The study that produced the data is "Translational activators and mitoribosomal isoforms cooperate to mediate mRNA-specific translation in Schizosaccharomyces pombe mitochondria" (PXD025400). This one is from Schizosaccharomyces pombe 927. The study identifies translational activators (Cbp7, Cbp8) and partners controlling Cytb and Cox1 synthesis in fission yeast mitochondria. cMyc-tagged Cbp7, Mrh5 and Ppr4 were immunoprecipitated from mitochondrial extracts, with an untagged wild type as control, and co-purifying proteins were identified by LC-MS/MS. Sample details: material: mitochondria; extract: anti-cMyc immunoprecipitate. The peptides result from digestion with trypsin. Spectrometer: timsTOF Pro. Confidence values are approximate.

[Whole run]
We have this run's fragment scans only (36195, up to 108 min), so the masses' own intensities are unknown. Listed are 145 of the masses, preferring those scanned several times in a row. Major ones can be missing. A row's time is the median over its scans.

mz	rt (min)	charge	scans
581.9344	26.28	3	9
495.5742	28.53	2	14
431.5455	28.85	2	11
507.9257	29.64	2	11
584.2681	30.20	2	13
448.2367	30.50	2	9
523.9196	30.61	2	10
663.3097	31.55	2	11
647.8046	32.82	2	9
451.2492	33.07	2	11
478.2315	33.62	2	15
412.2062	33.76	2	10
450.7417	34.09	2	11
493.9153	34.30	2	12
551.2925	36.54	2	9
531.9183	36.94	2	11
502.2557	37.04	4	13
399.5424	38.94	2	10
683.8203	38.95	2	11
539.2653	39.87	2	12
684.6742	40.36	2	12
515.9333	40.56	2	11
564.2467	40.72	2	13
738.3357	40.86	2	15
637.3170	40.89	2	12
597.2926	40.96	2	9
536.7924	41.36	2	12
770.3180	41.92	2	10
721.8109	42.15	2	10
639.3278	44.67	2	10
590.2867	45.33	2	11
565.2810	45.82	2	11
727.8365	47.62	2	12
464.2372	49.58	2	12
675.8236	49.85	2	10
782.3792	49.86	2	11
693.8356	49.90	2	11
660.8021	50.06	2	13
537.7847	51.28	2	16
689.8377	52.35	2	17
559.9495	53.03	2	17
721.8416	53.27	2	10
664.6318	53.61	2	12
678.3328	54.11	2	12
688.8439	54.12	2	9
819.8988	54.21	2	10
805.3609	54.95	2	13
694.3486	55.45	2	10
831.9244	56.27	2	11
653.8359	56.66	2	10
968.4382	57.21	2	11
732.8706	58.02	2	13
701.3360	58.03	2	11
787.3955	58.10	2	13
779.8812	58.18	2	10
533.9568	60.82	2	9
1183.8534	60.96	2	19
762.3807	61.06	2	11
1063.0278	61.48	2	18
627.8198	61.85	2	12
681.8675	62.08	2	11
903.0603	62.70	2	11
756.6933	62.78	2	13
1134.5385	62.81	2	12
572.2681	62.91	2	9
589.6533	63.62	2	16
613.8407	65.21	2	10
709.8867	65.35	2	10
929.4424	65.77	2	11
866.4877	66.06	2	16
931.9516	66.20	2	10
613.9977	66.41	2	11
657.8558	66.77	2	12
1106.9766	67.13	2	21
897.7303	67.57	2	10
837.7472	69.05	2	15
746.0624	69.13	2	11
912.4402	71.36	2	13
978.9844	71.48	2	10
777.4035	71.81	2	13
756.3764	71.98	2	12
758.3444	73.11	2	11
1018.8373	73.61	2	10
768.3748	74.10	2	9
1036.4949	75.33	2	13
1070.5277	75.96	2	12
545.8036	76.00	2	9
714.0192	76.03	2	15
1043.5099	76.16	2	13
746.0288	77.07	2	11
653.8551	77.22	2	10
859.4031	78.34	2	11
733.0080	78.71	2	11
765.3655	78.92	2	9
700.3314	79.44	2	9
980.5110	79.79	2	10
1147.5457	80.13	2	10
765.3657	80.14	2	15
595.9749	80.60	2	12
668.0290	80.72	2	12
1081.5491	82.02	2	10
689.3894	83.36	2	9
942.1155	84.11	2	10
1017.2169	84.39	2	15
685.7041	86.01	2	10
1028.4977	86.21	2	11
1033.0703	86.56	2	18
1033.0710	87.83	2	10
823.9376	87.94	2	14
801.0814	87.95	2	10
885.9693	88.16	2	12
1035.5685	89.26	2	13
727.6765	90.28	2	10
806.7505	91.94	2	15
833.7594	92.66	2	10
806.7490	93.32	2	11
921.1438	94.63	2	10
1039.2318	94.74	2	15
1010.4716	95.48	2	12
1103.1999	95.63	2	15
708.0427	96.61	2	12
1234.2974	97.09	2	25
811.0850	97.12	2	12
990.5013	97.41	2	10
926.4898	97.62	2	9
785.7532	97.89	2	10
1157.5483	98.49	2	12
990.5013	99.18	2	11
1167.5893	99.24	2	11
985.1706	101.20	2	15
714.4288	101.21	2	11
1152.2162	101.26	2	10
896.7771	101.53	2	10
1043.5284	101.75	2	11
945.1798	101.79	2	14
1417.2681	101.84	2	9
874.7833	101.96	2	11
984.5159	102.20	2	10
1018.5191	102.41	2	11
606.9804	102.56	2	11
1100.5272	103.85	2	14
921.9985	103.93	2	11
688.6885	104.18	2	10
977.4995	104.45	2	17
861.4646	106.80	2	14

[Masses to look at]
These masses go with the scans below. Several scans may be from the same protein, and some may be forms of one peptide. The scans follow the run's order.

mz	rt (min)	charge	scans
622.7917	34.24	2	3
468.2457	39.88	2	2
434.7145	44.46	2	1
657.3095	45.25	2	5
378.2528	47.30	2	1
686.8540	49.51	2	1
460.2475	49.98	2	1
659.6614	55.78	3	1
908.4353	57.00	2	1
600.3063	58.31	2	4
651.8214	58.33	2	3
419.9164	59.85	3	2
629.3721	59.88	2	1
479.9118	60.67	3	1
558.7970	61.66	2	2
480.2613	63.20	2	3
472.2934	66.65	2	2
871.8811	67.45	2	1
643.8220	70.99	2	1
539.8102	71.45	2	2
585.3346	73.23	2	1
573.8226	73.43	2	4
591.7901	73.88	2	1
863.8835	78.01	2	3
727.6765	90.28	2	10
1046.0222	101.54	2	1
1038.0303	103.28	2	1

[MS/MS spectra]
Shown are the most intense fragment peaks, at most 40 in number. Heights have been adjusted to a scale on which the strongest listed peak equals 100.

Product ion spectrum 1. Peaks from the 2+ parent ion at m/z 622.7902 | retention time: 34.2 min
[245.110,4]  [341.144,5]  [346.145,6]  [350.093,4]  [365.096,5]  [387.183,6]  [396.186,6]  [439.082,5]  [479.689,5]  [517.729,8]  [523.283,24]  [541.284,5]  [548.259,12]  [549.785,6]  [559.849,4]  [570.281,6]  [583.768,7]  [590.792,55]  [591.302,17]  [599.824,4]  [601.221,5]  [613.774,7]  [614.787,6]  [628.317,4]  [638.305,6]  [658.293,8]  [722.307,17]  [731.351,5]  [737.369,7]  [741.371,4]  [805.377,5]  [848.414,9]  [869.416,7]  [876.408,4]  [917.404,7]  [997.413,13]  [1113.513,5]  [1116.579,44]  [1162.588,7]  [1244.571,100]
Possible peptides:
1. GM[Oxidation]RVM[Oxidation]DFAGTK (confidence 0.90)
From: Probable ketol-acid reductoisomerase, mitochondrial (ilv5, P78827)
Marked peaks:
- y5, 523.283
- y6, 638.305
- b6, 722.307
- b9, 997.413
- b8-CH4SO, 876.408
- p-CH4SO²⁺, 590.792
- p, 1244.571

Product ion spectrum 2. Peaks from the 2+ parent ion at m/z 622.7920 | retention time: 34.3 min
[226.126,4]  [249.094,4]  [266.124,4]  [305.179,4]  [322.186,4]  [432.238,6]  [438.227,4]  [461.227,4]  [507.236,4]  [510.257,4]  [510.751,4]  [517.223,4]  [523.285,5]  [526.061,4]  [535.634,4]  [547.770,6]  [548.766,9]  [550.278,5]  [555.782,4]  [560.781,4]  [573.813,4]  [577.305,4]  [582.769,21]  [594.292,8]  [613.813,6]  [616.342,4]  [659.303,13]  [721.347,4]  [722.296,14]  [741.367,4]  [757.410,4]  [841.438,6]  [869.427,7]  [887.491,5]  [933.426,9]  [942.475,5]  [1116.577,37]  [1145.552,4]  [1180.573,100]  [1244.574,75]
Possible peptides:
1. GM[Oxidation]RVM[Oxidation]DFAGTK (confidence 0.90)
From: Probable ketol-acid reductoisomerase, mitochondrial (ilv5, P78827)
Marked peaks:
- y3, 305.179
- y5, 523.285
- y10²⁺, 594.292
- b6, 722.296
- y7-CH4SO, 721.347
- b9-CH4SO, 933.426
- p, 1244.574

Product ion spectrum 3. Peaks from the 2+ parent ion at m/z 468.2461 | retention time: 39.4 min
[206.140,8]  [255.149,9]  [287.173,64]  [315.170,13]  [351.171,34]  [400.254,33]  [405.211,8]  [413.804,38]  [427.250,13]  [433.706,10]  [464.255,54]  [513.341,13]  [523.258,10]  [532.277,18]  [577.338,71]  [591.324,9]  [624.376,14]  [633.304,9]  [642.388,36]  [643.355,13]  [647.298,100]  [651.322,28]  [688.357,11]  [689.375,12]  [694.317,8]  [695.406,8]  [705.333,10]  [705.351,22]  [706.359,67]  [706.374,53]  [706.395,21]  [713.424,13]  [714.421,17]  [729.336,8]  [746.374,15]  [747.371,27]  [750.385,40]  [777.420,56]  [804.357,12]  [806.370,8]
Possible peptides:
1. GTAELIM[Oxidation]GK (confidence 0.99)
From: Large ribosomal subunit protein uL10 (rpp0, O74864)
Marked peaks:
- y3, 351.171
- y4, 464.255
- y5, 577.338
- y6, 706.374
- y7, 777.420
- y3-CH4SO, 287.173
- y4-CH4SO, 400.254
- y5-CH4SO, 513.341
- y6-CH4SO, 642.388
- y7-CH4SO, 713.424

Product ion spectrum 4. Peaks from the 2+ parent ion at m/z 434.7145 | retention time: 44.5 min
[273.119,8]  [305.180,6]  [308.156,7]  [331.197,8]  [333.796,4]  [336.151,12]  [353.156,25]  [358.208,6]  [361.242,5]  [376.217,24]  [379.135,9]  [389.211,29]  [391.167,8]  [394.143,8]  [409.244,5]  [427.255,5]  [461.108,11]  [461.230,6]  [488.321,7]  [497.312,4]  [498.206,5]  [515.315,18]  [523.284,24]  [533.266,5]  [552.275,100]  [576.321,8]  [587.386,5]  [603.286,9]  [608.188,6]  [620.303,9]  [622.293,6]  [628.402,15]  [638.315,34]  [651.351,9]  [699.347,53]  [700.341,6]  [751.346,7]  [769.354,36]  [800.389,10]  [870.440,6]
Possible peptides:
1. VMDFAGTK (confidence 0.99)
From: Probable ketol-acid reductoisomerase, mitochondrial (ilv5, P78827)
Marked peaks:
- y3, 305.180
- y4, 376.217
- y5, 523.284
- y6, 638.315
- y7, 769.354
- y4-H2O, 358.208
- y6-H2O, 620.303
- y7-H2O, 751.346
- MDF internal, 394.143

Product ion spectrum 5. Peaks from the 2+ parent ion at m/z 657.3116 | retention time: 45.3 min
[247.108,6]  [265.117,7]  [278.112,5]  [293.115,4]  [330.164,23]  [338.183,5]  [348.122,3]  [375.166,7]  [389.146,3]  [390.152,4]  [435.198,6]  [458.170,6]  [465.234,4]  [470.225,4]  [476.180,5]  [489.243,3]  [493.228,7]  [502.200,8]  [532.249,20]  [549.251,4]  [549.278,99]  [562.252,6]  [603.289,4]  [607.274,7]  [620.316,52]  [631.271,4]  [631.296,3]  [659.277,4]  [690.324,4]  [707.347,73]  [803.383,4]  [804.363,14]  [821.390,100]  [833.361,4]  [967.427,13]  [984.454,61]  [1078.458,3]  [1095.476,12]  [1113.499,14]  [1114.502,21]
Possible peptides:
1. SLEYNSAPNYR (confidence 0.99)
From: Probable ketol-acid reductoisomerase, mitochondrial (ilv5, P78827)
Marked peaks:
- y2, 338.183
- y4, 549.278
- y5, 620.316
- y6, 707.347
- y7, 821.390
- y8, 984.454
- y9, 1113.499
- b3, 330.164
- b4, 493.228
- b5, 607.274
- y3-NH3, 435.198
- y4-NH3, 532.249
- y5-NH3, 603.289
- y6-NH3, 690.324
- y7-H2O, 803.383
- y7-NH3, 804.363
- y8-NH3, 967.427
- y9-H2O, 1095.476
- a4, 465.234
- EY-CO internal, 265.117
- YN internal, 278.112
- EY internal, 293.115
- PNY internal, 375.166

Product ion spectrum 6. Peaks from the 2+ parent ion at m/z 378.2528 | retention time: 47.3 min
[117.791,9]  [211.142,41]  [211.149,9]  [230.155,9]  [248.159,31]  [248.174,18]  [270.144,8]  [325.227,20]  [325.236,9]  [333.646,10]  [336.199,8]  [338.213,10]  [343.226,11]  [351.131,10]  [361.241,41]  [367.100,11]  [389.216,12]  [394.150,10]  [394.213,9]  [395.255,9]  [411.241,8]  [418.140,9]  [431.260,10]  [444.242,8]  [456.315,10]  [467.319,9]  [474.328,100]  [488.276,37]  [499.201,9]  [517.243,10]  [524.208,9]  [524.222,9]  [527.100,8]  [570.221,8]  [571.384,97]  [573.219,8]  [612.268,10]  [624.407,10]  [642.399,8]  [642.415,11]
Possible peptides:
1. IAPLITK (confidence 0.99)
From: Probable ketol-acid reductoisomerase, mitochondrial (ilv5, P78827)
Marked peaks:
- y2, 248.159
- y3, 361.241
- y4, 474.328
- y5, 571.384
- y6, 642.415
- b4, 395.255
- y3-H2O, 343.226
- y4-H2O, 456.315
- y6-H2O, 624.407
- PL internal, 211.142

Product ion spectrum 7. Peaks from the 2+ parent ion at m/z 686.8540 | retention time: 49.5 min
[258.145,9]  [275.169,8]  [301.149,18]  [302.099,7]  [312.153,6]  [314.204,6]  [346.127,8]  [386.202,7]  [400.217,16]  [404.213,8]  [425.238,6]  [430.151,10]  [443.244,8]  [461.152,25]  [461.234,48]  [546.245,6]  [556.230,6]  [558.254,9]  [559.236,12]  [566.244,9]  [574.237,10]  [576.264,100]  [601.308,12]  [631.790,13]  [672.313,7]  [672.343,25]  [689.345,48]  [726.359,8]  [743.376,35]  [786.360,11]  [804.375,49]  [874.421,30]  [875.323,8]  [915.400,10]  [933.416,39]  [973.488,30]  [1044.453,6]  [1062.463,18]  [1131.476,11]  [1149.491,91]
Possible peptides: no confident match

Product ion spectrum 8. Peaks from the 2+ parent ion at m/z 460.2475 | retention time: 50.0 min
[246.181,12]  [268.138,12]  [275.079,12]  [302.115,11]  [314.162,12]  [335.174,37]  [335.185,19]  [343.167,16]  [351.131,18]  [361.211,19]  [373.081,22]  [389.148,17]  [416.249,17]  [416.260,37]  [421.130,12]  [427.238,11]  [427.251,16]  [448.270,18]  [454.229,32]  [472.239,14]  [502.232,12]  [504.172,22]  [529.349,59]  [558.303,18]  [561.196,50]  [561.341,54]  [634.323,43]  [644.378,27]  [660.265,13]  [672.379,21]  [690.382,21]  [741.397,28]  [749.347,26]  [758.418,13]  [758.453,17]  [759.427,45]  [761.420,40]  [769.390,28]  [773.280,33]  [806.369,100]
Compared with scan 3, the neutral mass is about 16.00 Da lighter. Moved by the same mass: that scan's y3 to 335.174, y5 to 561.341, y6 to 690.382, y7 to 761.420.
Possible peptides:
1. GTAELIMGK (confidence 0.99)
From: Large ribosomal subunit protein uL10 (rpp0, O74864)
Marked peaks:
- y3, 335.174
- y5, 561.341
- y6, 690.382
- y7, 761.420
- b5, 472.239
- y6-H2O, 672.379
- b5-H2O, 454.229
- AELI internal, 427.251

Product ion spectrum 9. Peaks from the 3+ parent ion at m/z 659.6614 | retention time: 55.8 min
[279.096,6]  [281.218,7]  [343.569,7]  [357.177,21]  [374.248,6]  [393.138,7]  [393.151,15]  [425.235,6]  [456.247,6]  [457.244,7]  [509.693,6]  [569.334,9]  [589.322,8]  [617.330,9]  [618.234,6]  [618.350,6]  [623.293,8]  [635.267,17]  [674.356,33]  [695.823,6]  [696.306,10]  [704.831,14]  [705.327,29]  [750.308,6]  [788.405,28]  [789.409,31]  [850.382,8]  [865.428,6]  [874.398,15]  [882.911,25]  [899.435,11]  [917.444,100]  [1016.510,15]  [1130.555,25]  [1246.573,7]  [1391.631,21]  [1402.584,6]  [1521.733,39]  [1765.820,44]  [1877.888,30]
Possible peptides:
1. VLNELYDNVENGNEAKR (confidence 0.99)
From: Probable ketol-acid reductoisomerase, mitochondrial (ilv5, P78827)
Marked peaks:
- y3, 374.248
- y5, 617.330
- y6, 674.356
- y7, 788.405
- y8, 917.444
- y9, 1016.510
- y10, 1130.555
- y11²⁺, 623.293
- y12²⁺, 704.831
- y13, 1521.733
- y15²⁺, 882.911
- y16, 1877.888
- b4, 456.247
- b5, 569.334
- y8-H2O, 899.435
- y12-NH3, 1391.631
- y12-H2O²⁺, 695.823
- y12-NH3²⁺, 696.306
- y15-NH3²⁺, 874.398
- YD internal, 279.096
- LNE internal, 357.177
- YDN internal, 393.138

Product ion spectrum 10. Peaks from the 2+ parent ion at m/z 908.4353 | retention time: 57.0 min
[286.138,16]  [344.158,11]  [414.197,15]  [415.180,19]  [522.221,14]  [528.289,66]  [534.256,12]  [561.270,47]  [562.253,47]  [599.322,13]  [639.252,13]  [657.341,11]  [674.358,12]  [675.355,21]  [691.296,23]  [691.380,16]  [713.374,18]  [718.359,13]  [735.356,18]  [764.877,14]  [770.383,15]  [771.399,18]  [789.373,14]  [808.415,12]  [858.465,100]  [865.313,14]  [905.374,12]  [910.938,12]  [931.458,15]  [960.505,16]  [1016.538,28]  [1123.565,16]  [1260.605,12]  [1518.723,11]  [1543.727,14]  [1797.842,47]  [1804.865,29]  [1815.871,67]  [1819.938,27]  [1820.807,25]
Possible peptides:
1. IDGQFLDEQGNAPAGQR (confidence 0.99)
From: CUB1 family protein C30C2.08 (SPAC30C2.08, Q9P6K3)
Marked peaks:
- y5, 528.289
- y6, 599.322
- y7, 713.374
- y8, 770.383
- b3, 286.138
- b4, 414.197
- b5, 561.270
- b6, 674.358
- b7, 789.373

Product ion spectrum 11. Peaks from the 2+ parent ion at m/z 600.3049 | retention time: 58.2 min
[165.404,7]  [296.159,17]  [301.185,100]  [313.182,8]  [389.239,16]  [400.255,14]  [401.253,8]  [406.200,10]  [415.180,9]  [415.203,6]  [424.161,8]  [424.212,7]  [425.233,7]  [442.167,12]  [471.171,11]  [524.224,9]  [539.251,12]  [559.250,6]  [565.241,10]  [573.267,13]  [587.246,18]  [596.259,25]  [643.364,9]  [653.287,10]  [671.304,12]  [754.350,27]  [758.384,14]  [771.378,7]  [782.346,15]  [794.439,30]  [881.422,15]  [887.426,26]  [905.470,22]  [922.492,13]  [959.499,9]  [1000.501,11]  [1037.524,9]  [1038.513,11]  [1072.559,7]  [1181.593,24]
Possible peptides:
1. QAIEDGWVPGK (confidence 0.99)
From: Probable ketol-acid reductoisomerase, mitochondrial (ilv5, P78827)
Marked peaks:
- y3, 301.185
- y4, 400.255
- y6, 643.364
- y7, 758.384
- y8, 887.426
- y9, 1000.501
- b3, 313.182
- b3-NH3, 296.159
- b4-H2O, 424.212
- b5-H2O, 539.251
- b6-H2O, 596.259
- b7-H2O, 782.346
- b8-H2O, 881.422
- IEDG internal, 415.180

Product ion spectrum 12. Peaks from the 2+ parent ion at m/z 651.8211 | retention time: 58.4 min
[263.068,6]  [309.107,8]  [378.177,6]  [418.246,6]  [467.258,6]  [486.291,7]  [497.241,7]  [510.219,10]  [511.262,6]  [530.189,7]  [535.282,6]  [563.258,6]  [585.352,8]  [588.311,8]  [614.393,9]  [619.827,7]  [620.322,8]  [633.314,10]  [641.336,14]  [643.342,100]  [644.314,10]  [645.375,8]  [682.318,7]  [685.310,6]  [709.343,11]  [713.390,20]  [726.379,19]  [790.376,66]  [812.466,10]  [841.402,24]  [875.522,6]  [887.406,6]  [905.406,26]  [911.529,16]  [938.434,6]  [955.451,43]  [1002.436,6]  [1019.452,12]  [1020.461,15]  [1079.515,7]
Possible peptides:
1. GIINDM[Oxidation]PELER (confidence 0.90)
From: Large ribosomal subunit protein uL10 (rpp0, O74864)
Marked peaks:
- y5, 643.342
- y6, 790.376
- y7, 905.406
- y8, 1019.452
- y6-CH4SO, 726.379
- y7-CH4SO, 841.402
- y8-CH4SO, 955.451
- p-CH4SO²⁺, 619.827
- y8 isotope, 1020.461

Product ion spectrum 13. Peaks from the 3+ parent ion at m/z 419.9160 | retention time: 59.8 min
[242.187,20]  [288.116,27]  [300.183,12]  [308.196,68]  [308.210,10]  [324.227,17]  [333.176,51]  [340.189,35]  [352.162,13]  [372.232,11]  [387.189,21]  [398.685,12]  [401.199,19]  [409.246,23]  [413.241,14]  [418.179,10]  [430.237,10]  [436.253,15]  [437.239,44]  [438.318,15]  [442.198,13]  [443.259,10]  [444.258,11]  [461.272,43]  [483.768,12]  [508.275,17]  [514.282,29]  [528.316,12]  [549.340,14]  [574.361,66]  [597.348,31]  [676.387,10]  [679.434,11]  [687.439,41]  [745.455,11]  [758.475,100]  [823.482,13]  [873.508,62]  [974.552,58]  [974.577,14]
Possible peptides:
1. IAVTDALLKGEK (confidence 0.99)
From: Uncharacterized metal transporter C1020.03 (SPCC1020.03, O59758)
Marked peaks:
- y3, 333.176
- y4, 461.272
- y5, 574.361
- y6, 687.439
- y7, 758.475
- y8, 873.508
- y9, 974.552
- y4-H2O, 443.259
- y10-H2O²⁺, 528.316
- LK internal, 242.187
- AVTD internal, 387.189
- DALL internal, 413.241

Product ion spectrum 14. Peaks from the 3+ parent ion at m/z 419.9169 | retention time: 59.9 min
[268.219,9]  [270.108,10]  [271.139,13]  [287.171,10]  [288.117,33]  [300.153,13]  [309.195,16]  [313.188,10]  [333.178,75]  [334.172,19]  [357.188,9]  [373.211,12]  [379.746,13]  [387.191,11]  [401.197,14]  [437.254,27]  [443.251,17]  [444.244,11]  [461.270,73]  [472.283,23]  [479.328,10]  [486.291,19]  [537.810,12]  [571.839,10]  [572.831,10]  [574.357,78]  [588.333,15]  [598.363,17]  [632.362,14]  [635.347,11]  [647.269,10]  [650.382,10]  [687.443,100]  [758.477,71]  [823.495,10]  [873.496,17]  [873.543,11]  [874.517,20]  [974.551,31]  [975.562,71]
Same precursor as scan 13 and at about the same time. Recurring here: scan 13's y3, y4, y5, y6, y7, y8 and y9.
Possible peptides:
1. IAVTDALLKGEK (confidence 0.99)
From: Uncharacterized metal transporter C1020.03 (SPCC1020.03, O59758)
Marked peaks:
- y3, 333.178
- y4, 461.270
- y5, 574.357
- y6, 687.443
- y7, 758.477
- y7²⁺, 379.746
- y8, 873.496
- y8²⁺, 437.254
- y9, 974.551
- y11²⁺, 572.831
- y4-NH3, 444.244
- TDA-H2O internal, 270.108
- TDA internal, 288.117
- DAL internal, 300.153

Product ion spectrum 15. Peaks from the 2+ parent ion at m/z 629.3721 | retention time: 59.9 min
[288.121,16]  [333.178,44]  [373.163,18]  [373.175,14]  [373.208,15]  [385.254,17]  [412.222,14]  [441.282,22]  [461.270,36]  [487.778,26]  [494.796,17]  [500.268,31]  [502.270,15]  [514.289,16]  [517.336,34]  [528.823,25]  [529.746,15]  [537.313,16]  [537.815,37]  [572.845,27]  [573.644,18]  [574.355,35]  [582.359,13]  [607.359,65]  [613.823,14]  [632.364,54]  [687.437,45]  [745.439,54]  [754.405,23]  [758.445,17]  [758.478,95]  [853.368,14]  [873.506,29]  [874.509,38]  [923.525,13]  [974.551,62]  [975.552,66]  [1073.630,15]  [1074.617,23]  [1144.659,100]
Same neutral mass as scan 14, at another charge and at about the same time. Shared peaks include that scan's y3, y4, y5, y6, y7, y8 and y9.
Possible peptides:
1. IAVTDALLKGEK (confidence 0.99)
From: Uncharacterized metal transporter C1020.03 (SPCC1020.03, O59758)
Marked peaks:
- y3, 333.178
- y4, 461.270
- y5, 574.355
- y6, 687.437
- y7, 758.478
- y8, 873.506
- y9, 974.551
- y9²⁺, 487.778
- y10, 1073.630
- y10²⁺, 537.313
- y11, 1144.659
- b5, 500.268
- TDA internal, 288.121
- y9 isotope, 975.552

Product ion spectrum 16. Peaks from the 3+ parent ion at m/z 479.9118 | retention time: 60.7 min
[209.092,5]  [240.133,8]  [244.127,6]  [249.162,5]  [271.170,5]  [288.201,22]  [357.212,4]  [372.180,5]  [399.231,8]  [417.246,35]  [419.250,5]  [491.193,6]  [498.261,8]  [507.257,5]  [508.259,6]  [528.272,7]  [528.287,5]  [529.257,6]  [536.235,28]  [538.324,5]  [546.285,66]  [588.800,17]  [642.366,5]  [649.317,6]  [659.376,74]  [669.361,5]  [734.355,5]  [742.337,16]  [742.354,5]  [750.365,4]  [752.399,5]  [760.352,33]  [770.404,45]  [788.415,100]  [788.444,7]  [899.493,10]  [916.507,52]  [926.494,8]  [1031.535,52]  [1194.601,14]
Possible peptides:
1. ELYDKELEEIR as its M+1 isotope (confidence 0.99)
From: Probable ketol-acid reductoisomerase, mitochondrial (ilv5, P78827)
Marked peaks:
- y2, 288.201
- y3, 417.246
- y4, 546.285
- y5, 659.376
- y6, 788.415
- y7, 916.507
- y8, 1031.535
- y9, 1194.601
- b5, 649.317
- y3-H2O, 399.231
- y4-H2O, 528.272
- y4-NH3, 529.257
- y6-H2O, 770.404
- y7-NH3, 899.493
- y9-H2O²⁺, 588.800
- b6-H2O, 760.352
- DK internal, 244.127
- YDKE internal, 536.235

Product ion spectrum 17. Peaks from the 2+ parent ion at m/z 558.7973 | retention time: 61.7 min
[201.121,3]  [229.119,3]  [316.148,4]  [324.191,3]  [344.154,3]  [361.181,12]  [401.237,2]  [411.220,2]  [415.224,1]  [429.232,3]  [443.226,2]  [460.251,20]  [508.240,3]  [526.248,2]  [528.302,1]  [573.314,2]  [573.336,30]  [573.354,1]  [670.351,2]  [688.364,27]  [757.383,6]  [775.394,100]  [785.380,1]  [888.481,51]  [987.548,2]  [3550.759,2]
Possible peptides:
1. EVISDLVGER (confidence 0.99)
From: Probable ketol-acid reductoisomerase, mitochondrial (ilv5, P78827)
Marked peaks:
- y3, 361.181
- y4, 460.251
- y5, 573.336
- y6, 688.364
- y7, 775.394
- y8, 888.481
- y9, 987.548
- b2, 229.119
- b4, 429.232
- y3-NH3, 344.154
- y4-NH3, 443.226
- y6-H2O, 670.351
- y7-H2O, 757.383
- b3-H2O, 324.191
- b4-H2O, 411.220
- b5-H2O, 526.248
- a2, 201.121
- a4, 401.237
- ISD internal, 316.148

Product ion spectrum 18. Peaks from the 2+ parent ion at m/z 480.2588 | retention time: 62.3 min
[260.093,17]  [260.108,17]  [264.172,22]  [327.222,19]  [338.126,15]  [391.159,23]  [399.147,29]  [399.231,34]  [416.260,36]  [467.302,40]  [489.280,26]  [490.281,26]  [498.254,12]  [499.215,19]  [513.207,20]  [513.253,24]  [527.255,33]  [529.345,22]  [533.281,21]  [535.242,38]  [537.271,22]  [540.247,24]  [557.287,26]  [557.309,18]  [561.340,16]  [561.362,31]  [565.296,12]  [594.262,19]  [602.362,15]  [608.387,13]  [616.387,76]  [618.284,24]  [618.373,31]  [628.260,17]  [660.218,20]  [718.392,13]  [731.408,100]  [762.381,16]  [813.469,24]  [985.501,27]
Possible peptides:
1. DIDSLIQR (confidence 0.85)
2. other (confidence 0.15)
From: Nucleoporin nup120 (nup120, O43044)
Marked peaks:
- y3, 416.260
- y4, 529.345
- y5, 616.387
- y6, 731.408
- y3-NH3, 399.231

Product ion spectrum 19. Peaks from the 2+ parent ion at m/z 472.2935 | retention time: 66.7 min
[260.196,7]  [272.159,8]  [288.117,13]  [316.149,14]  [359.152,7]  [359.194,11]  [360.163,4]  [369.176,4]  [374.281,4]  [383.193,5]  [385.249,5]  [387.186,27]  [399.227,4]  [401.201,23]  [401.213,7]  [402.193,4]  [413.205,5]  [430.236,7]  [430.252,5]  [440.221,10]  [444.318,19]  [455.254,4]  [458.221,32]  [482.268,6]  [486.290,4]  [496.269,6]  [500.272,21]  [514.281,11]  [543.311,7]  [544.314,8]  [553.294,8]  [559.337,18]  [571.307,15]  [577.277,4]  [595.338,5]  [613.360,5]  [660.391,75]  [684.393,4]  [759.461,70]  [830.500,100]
Against scan 14, the neutral mass is about 314.16 Da lighter. Moved by the same mass: scan 14's y5 to 260.196 (y2 here), y7 to 444.318 (y4 here), y8 to 559.337 (y5 here), y9 to 660.391 (y6 here).
Possible peptides:
1. IAVTDALLK (confidence 0.99)
From: Uncharacterized metal transporter C1020.03 (SPCC1020.03, O59758)
Marked peaks:
- y2, 260.196
- y4, 444.318
- y5, 559.337
- y6, 660.391
- y7, 759.461
- y8, 830.500
- b4, 385.249
- b5, 500.272
- b6, 571.307
- b7, 684.393
- b5-H2O, 482.268
- b6-H2O, 553.294
- a6, 543.311
- AVT internal, 272.159
- TDA internal, 288.117
- VTD internal, 316.149
- AVTD internal, 387.186
- TDAL internal, 401.201

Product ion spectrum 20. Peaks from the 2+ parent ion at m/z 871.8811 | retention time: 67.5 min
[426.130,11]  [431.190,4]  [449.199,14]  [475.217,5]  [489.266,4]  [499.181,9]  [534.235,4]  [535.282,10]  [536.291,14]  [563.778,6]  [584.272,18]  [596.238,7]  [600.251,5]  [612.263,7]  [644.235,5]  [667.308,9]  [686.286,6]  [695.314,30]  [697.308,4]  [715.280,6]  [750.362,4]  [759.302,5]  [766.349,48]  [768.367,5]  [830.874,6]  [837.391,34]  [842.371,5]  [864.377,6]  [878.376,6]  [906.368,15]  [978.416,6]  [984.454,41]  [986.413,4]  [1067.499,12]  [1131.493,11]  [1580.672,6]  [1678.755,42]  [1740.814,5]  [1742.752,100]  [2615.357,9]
Possible peptides:
1. YGLDYM[Oxidation]FAAC[Carbamidomethyl]STTAR (confidence 0.99)
From: Probable ketol-acid reductoisomerase, mitochondrial (ilv5, P78827)
Marked peaks:
- y5, 535.282
- y6, 695.314
- y7, 766.349
- y8, 837.391
- y9, 984.454
- y10, 1131.493
- b4, 449.199
- b5, 612.263
- b6, 759.302
- b7, 906.368
- b4-H2O, 431.190
- b7-CH4SO, 842.371
- a5, 584.272
- a7, 878.376
- p, 1742.752
- DYM[Oxidation] internal, 426.130

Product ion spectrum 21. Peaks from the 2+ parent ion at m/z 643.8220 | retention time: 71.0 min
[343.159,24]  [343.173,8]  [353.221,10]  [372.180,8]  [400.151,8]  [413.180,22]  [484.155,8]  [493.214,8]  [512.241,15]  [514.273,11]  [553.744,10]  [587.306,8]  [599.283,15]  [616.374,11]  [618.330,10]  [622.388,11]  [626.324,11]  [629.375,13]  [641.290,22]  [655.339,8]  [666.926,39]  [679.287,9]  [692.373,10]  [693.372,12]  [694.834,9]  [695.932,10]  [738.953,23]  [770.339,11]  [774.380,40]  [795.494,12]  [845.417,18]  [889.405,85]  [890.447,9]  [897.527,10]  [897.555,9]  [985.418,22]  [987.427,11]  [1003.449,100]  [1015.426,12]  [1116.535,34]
Relative to scan 12, the neutral mass is about 16.00 Da lighter. Moved by the same mass: scan 12's y6 to 774.380, y7 to 889.405, y8 to 1003.449.
Possible peptides:
1. GIINDMPELER (confidence 0.90)
From: Large ribosomal subunit protein uL10 (rpp0, O74864)
Marked peaks:
- y6, 774.380
- y7, 889.405
- y8, 1003.449
- y9, 1116.535
- y5-NH3, 626.324
- y8-H2O²⁺, 493.214
- IND internal, 343.159

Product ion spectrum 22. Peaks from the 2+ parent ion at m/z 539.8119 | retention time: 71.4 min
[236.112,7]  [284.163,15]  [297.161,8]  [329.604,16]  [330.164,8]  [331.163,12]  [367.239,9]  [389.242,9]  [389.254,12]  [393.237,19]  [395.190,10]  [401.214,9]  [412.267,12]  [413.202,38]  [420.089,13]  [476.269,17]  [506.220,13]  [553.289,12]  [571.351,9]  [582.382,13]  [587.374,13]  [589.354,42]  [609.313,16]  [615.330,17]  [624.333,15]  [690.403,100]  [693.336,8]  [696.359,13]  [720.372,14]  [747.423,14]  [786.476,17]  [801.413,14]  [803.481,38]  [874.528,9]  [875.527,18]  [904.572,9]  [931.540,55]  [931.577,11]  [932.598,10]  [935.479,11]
Possible peptides:
1. FGALTISELK (confidence 0.99)
From: Nucleoporin nup120 (nup120, O43044)
Marked peaks:
- y3, 389.242
- y4, 476.269
- y5, 589.354
- y6, 690.403
- y7, 803.481
- y8, 874.528
- y9, 931.540
- y5-H2O, 571.351
- y7-NH3, 786.476
- y7-H2O²⁺, 393.237
- b8-H2O, 801.413
- ISE internal, 330.164

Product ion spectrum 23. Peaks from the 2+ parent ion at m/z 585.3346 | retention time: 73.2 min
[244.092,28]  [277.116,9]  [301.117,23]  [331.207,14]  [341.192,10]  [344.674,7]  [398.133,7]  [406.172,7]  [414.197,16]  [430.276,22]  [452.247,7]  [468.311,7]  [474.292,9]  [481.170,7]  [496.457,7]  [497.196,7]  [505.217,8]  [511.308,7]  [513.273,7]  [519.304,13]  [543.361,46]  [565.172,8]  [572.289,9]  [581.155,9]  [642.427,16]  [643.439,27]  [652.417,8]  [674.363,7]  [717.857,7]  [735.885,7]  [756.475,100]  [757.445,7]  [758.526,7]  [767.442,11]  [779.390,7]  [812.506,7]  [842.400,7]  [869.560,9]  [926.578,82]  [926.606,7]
Possible peptides:
1. DQGLNVIVGVR (confidence 0.99)
From: Probable ketol-acid reductoisomerase, mitochondrial (ilv5, P78827)
Marked peaks:
- y3, 331.207
- y4, 430.276
- y5, 543.361
- y6, 642.427
- y7, 756.475
- y8, 869.560
- y9, 926.578
- b2, 244.092
- b3, 301.117
- b4, 414.197
- y10-NH3²⁺, 519.304

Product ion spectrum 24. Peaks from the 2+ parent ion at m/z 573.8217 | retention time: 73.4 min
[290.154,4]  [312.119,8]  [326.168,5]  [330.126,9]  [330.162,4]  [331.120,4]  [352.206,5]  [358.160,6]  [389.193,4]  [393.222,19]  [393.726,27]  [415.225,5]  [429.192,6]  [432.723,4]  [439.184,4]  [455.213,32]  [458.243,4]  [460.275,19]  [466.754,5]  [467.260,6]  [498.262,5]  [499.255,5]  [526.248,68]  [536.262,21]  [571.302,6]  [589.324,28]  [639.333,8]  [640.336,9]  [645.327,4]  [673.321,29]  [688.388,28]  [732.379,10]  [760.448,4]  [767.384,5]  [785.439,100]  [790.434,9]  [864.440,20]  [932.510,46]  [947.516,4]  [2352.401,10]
Possible peptides:
1. TLFPVEEAIK (confidence 0.99)
From: Probable ketol-acid reductoisomerase, mitochondrial (ilv5, P78827)
Marked peaks:
- y4, 460.275
- y5, 589.324
- y6, 688.388
- y7, 785.439
- y7²⁺, 393.222
- y8, 932.510
- y8²⁺, 466.754
- y5-H2O, 571.302
- y8-NH3²⁺, 458.243
- PVE internal, 326.168
- VEE internal, 358.160
- PVEE internal, 455.213
- PVEEA internal, 526.248
- PVEEAI internal, 639.333

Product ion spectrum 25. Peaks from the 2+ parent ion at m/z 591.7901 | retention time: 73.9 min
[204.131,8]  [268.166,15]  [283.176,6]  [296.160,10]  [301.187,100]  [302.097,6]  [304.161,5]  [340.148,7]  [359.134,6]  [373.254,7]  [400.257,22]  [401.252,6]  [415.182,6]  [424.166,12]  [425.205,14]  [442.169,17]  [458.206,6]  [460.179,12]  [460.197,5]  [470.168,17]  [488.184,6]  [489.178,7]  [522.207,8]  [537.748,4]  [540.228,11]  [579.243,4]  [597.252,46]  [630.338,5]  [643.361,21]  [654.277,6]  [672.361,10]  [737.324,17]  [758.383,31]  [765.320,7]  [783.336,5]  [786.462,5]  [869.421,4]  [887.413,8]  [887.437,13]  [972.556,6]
Compared with scan 11, the neutral mass is about 17.03 Da lighter. Shared peaks include that scan's y3, y4, y6, y7 and y8. Shifted by that mass: scan 11's b3 to 296.160.
Possible peptides:
1. [Gln->pyro-Glu]-QAIEDGWVPGK (confidence 0.99)
From: Probable ketol-acid reductoisomerase, mitochondrial (ilv5, P78827)
Marked peaks:
- y2, 204.131
- y3, 301.187
- y4, 400.257
- y6, 643.361
- y7, 758.383
- y8, 887.437
- b3, 296.160
- b4, 425.205
- b5, 540.228
- b6, 597.252
- b7, 783.336
- y3-H2O, 283.176
- y8-H2O, 869.421
- b6-H2O, 579.243
- b7-H2O, 765.320
- a3, 268.166
- EDG internal, 302.097
- DGW internal, 359.134
- IEDG internal, 415.182
- DGWV internal, 458.206

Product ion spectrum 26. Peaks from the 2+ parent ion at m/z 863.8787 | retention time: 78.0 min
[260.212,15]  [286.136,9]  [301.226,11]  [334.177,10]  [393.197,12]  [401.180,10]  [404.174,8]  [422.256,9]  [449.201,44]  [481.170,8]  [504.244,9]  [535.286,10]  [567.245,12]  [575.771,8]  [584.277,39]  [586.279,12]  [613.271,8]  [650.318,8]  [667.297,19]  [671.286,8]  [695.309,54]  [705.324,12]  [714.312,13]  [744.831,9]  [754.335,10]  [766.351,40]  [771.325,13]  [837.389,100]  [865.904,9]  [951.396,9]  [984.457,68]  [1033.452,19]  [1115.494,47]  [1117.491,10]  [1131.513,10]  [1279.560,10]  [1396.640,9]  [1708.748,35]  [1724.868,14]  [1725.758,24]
Against scan 20, the neutral mass is about 16.00 Da lighter. The peaks in common include that scan's b4, y5, y6, y7, y8 and y9. Shifted by that mass: that scan's y10 to 1115.494.
Possible peptides:
1. YGLDYMFAAC[Carbamidomethyl]STTAR (confidence 0.99)
From: Probable ketol-acid reductoisomerase, mitochondrial (ilv5, P78827)
Marked peaks:
- y5, 535.286
- y6, 695.309
- y7, 766.351
- y8, 837.389
- y9, 984.457
- y10, 1115.494
- b3, 334.177
- b4, 449.201
- y13-H2O²⁺, 744.831

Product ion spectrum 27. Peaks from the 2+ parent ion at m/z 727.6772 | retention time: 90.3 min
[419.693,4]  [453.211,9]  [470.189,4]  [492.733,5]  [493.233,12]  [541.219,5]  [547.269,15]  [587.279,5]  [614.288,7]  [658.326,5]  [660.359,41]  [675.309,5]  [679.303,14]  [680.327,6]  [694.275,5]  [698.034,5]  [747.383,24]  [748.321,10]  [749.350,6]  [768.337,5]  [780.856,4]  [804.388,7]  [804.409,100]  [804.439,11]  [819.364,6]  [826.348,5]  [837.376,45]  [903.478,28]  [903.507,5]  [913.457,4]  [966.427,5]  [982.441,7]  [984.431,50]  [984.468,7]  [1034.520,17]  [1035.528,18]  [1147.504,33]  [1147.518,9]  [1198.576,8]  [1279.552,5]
Possible peptides: no confident match

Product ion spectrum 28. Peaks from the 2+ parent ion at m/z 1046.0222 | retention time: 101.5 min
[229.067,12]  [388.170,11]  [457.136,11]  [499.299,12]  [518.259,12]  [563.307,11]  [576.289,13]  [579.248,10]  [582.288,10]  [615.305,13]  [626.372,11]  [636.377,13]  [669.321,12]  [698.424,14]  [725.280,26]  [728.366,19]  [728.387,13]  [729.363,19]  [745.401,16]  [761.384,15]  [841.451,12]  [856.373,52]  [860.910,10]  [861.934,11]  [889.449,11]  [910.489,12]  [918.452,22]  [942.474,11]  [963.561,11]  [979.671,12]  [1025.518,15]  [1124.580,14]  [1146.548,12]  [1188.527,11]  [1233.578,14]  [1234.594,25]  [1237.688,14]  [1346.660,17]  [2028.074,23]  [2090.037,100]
Possible peptides:
1. GSIIM[Oxidation]NLLSDAAQTETWPK (confidence 0.90)
From: Probable ketol-acid reductoisomerase, mitochondrial (ilv5, P78827)
Marked peaks:
- y6, 761.384
- y7, 889.449
- y10, 1146.548
- y11, 1233.578
- y12, 1346.660
- y15²⁺, 860.910
- b5, 518.259
- b7, 745.401
- y8-H2O, 942.474
- b7-NH3, 728.366
- b8-NH3, 841.451

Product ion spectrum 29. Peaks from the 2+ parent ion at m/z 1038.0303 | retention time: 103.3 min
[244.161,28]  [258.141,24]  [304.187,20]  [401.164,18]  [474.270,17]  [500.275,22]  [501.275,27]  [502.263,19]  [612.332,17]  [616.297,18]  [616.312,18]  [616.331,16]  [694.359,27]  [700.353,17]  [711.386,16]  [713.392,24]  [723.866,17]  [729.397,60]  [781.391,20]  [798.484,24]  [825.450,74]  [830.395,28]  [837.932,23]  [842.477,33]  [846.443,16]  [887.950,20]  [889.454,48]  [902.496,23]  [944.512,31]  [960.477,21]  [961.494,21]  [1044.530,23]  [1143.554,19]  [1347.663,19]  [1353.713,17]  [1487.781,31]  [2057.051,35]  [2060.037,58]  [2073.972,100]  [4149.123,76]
Possible peptides:
1. GSIIMNLLSDAAQTETWPK (confidence 0.99)
From: Probable ketol-acid reductoisomerase, mitochondrial (ilv5, P78827)
Marked peaks:
- y2, 244.161
- y7, 889.454
- y8, 960.477
- b3, 258.141
- b5, 502.263
- b6, 616.312
- b7, 729.397
- b8, 842.477
- b10, 1044.530
- b7-H2O, 711.386
- b8-NH3, 825.450
- a5, 474.270

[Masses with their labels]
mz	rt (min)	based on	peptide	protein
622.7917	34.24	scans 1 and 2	GM[Oxidation]RVM[Oxidation]DFAGTK	ilv5
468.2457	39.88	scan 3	GTAELIM[Oxidation]GK	rpp0
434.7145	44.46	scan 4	VMDFAGTK	ilv5
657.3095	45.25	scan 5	SLEYNSAPNYR	ilv5
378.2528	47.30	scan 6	IAPLITK	ilv5
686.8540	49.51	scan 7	no label	-
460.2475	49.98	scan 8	GTAELIMGK	rpp0
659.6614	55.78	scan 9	VLNELYDNVENGNEAKR	ilv5
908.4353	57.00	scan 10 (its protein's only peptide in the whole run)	IDGQFLDEQGNAPAGQR	SPAC30C2.08 (rests on one peptide)
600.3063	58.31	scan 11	QAIEDGWVPGK	ilv5
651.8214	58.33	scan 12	GIINDM[Oxidation]PELER	rpp0
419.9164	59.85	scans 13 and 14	IAVTDALLKGEK	SPCC1020.03
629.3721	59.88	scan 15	IAVTDALLKGEK	SPCC1020.03
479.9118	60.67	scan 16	ELYDKELEEIR as its M+1 isotope	ilv5
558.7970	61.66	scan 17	EVISDLVGER	ilv5
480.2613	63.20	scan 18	DIDSLIQR	nup120
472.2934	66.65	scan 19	IAVTDALLK	SPCC1020.03
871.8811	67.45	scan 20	YGLDYM[Oxidation]FAAC[Carbamidomethyl]STTAR	ilv5
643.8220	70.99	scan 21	GIINDMPELER	rpp0
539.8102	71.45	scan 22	FGALTISELK	nup120
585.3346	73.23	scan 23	DQGLNVIVGVR	ilv5
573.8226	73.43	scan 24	TLFPVEEAIK	ilv5
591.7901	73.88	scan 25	[Gln->pyro-Glu]-QAIEDGWVPGK	ilv5
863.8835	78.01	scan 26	YGLDYMFAAC[Carbamidomethyl]STTAR	ilv5
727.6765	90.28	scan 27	no label	-
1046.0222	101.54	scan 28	GSIIM[Oxidation]NLLSDAAQTETWPK	ilv5
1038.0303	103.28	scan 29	GSIIMNLLSDAAQTETWPK	ilv5

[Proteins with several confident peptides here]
- Scans 1, 2, 4, 5, 6, 9, 11, 16, 17, 20, 23, 24, 25, 26, 28 and 29: 12 peptides of Probable ketol-acid reductoisomerase, mitochondrial (ilv5, P78827). These scans cover residues 54-64, 105-115, 123-143, 145-170, 258-267, 314-328 and 345-383 of its 404 residues.
- Scans 3, 8, 12 and 21: 2 peptides of Large ribosomal subunit protein uL10 (rpp0, O74864). These scans cover residues 47-55 and 65-75 of its 312 residues.
- Scans 13, 14, 15 and 19: 2 peptides of Uncharacterized metal transporter C1020.03 (SPCC1020.03, O59758). These scans cover residues 301-312 of its 397 residues.
- Scans 18 and 22: 2 peptides of Nucleoporin nup120 (nup120, O43044). These scans cover residues 458-467 and 648-655 of its 1136 residues.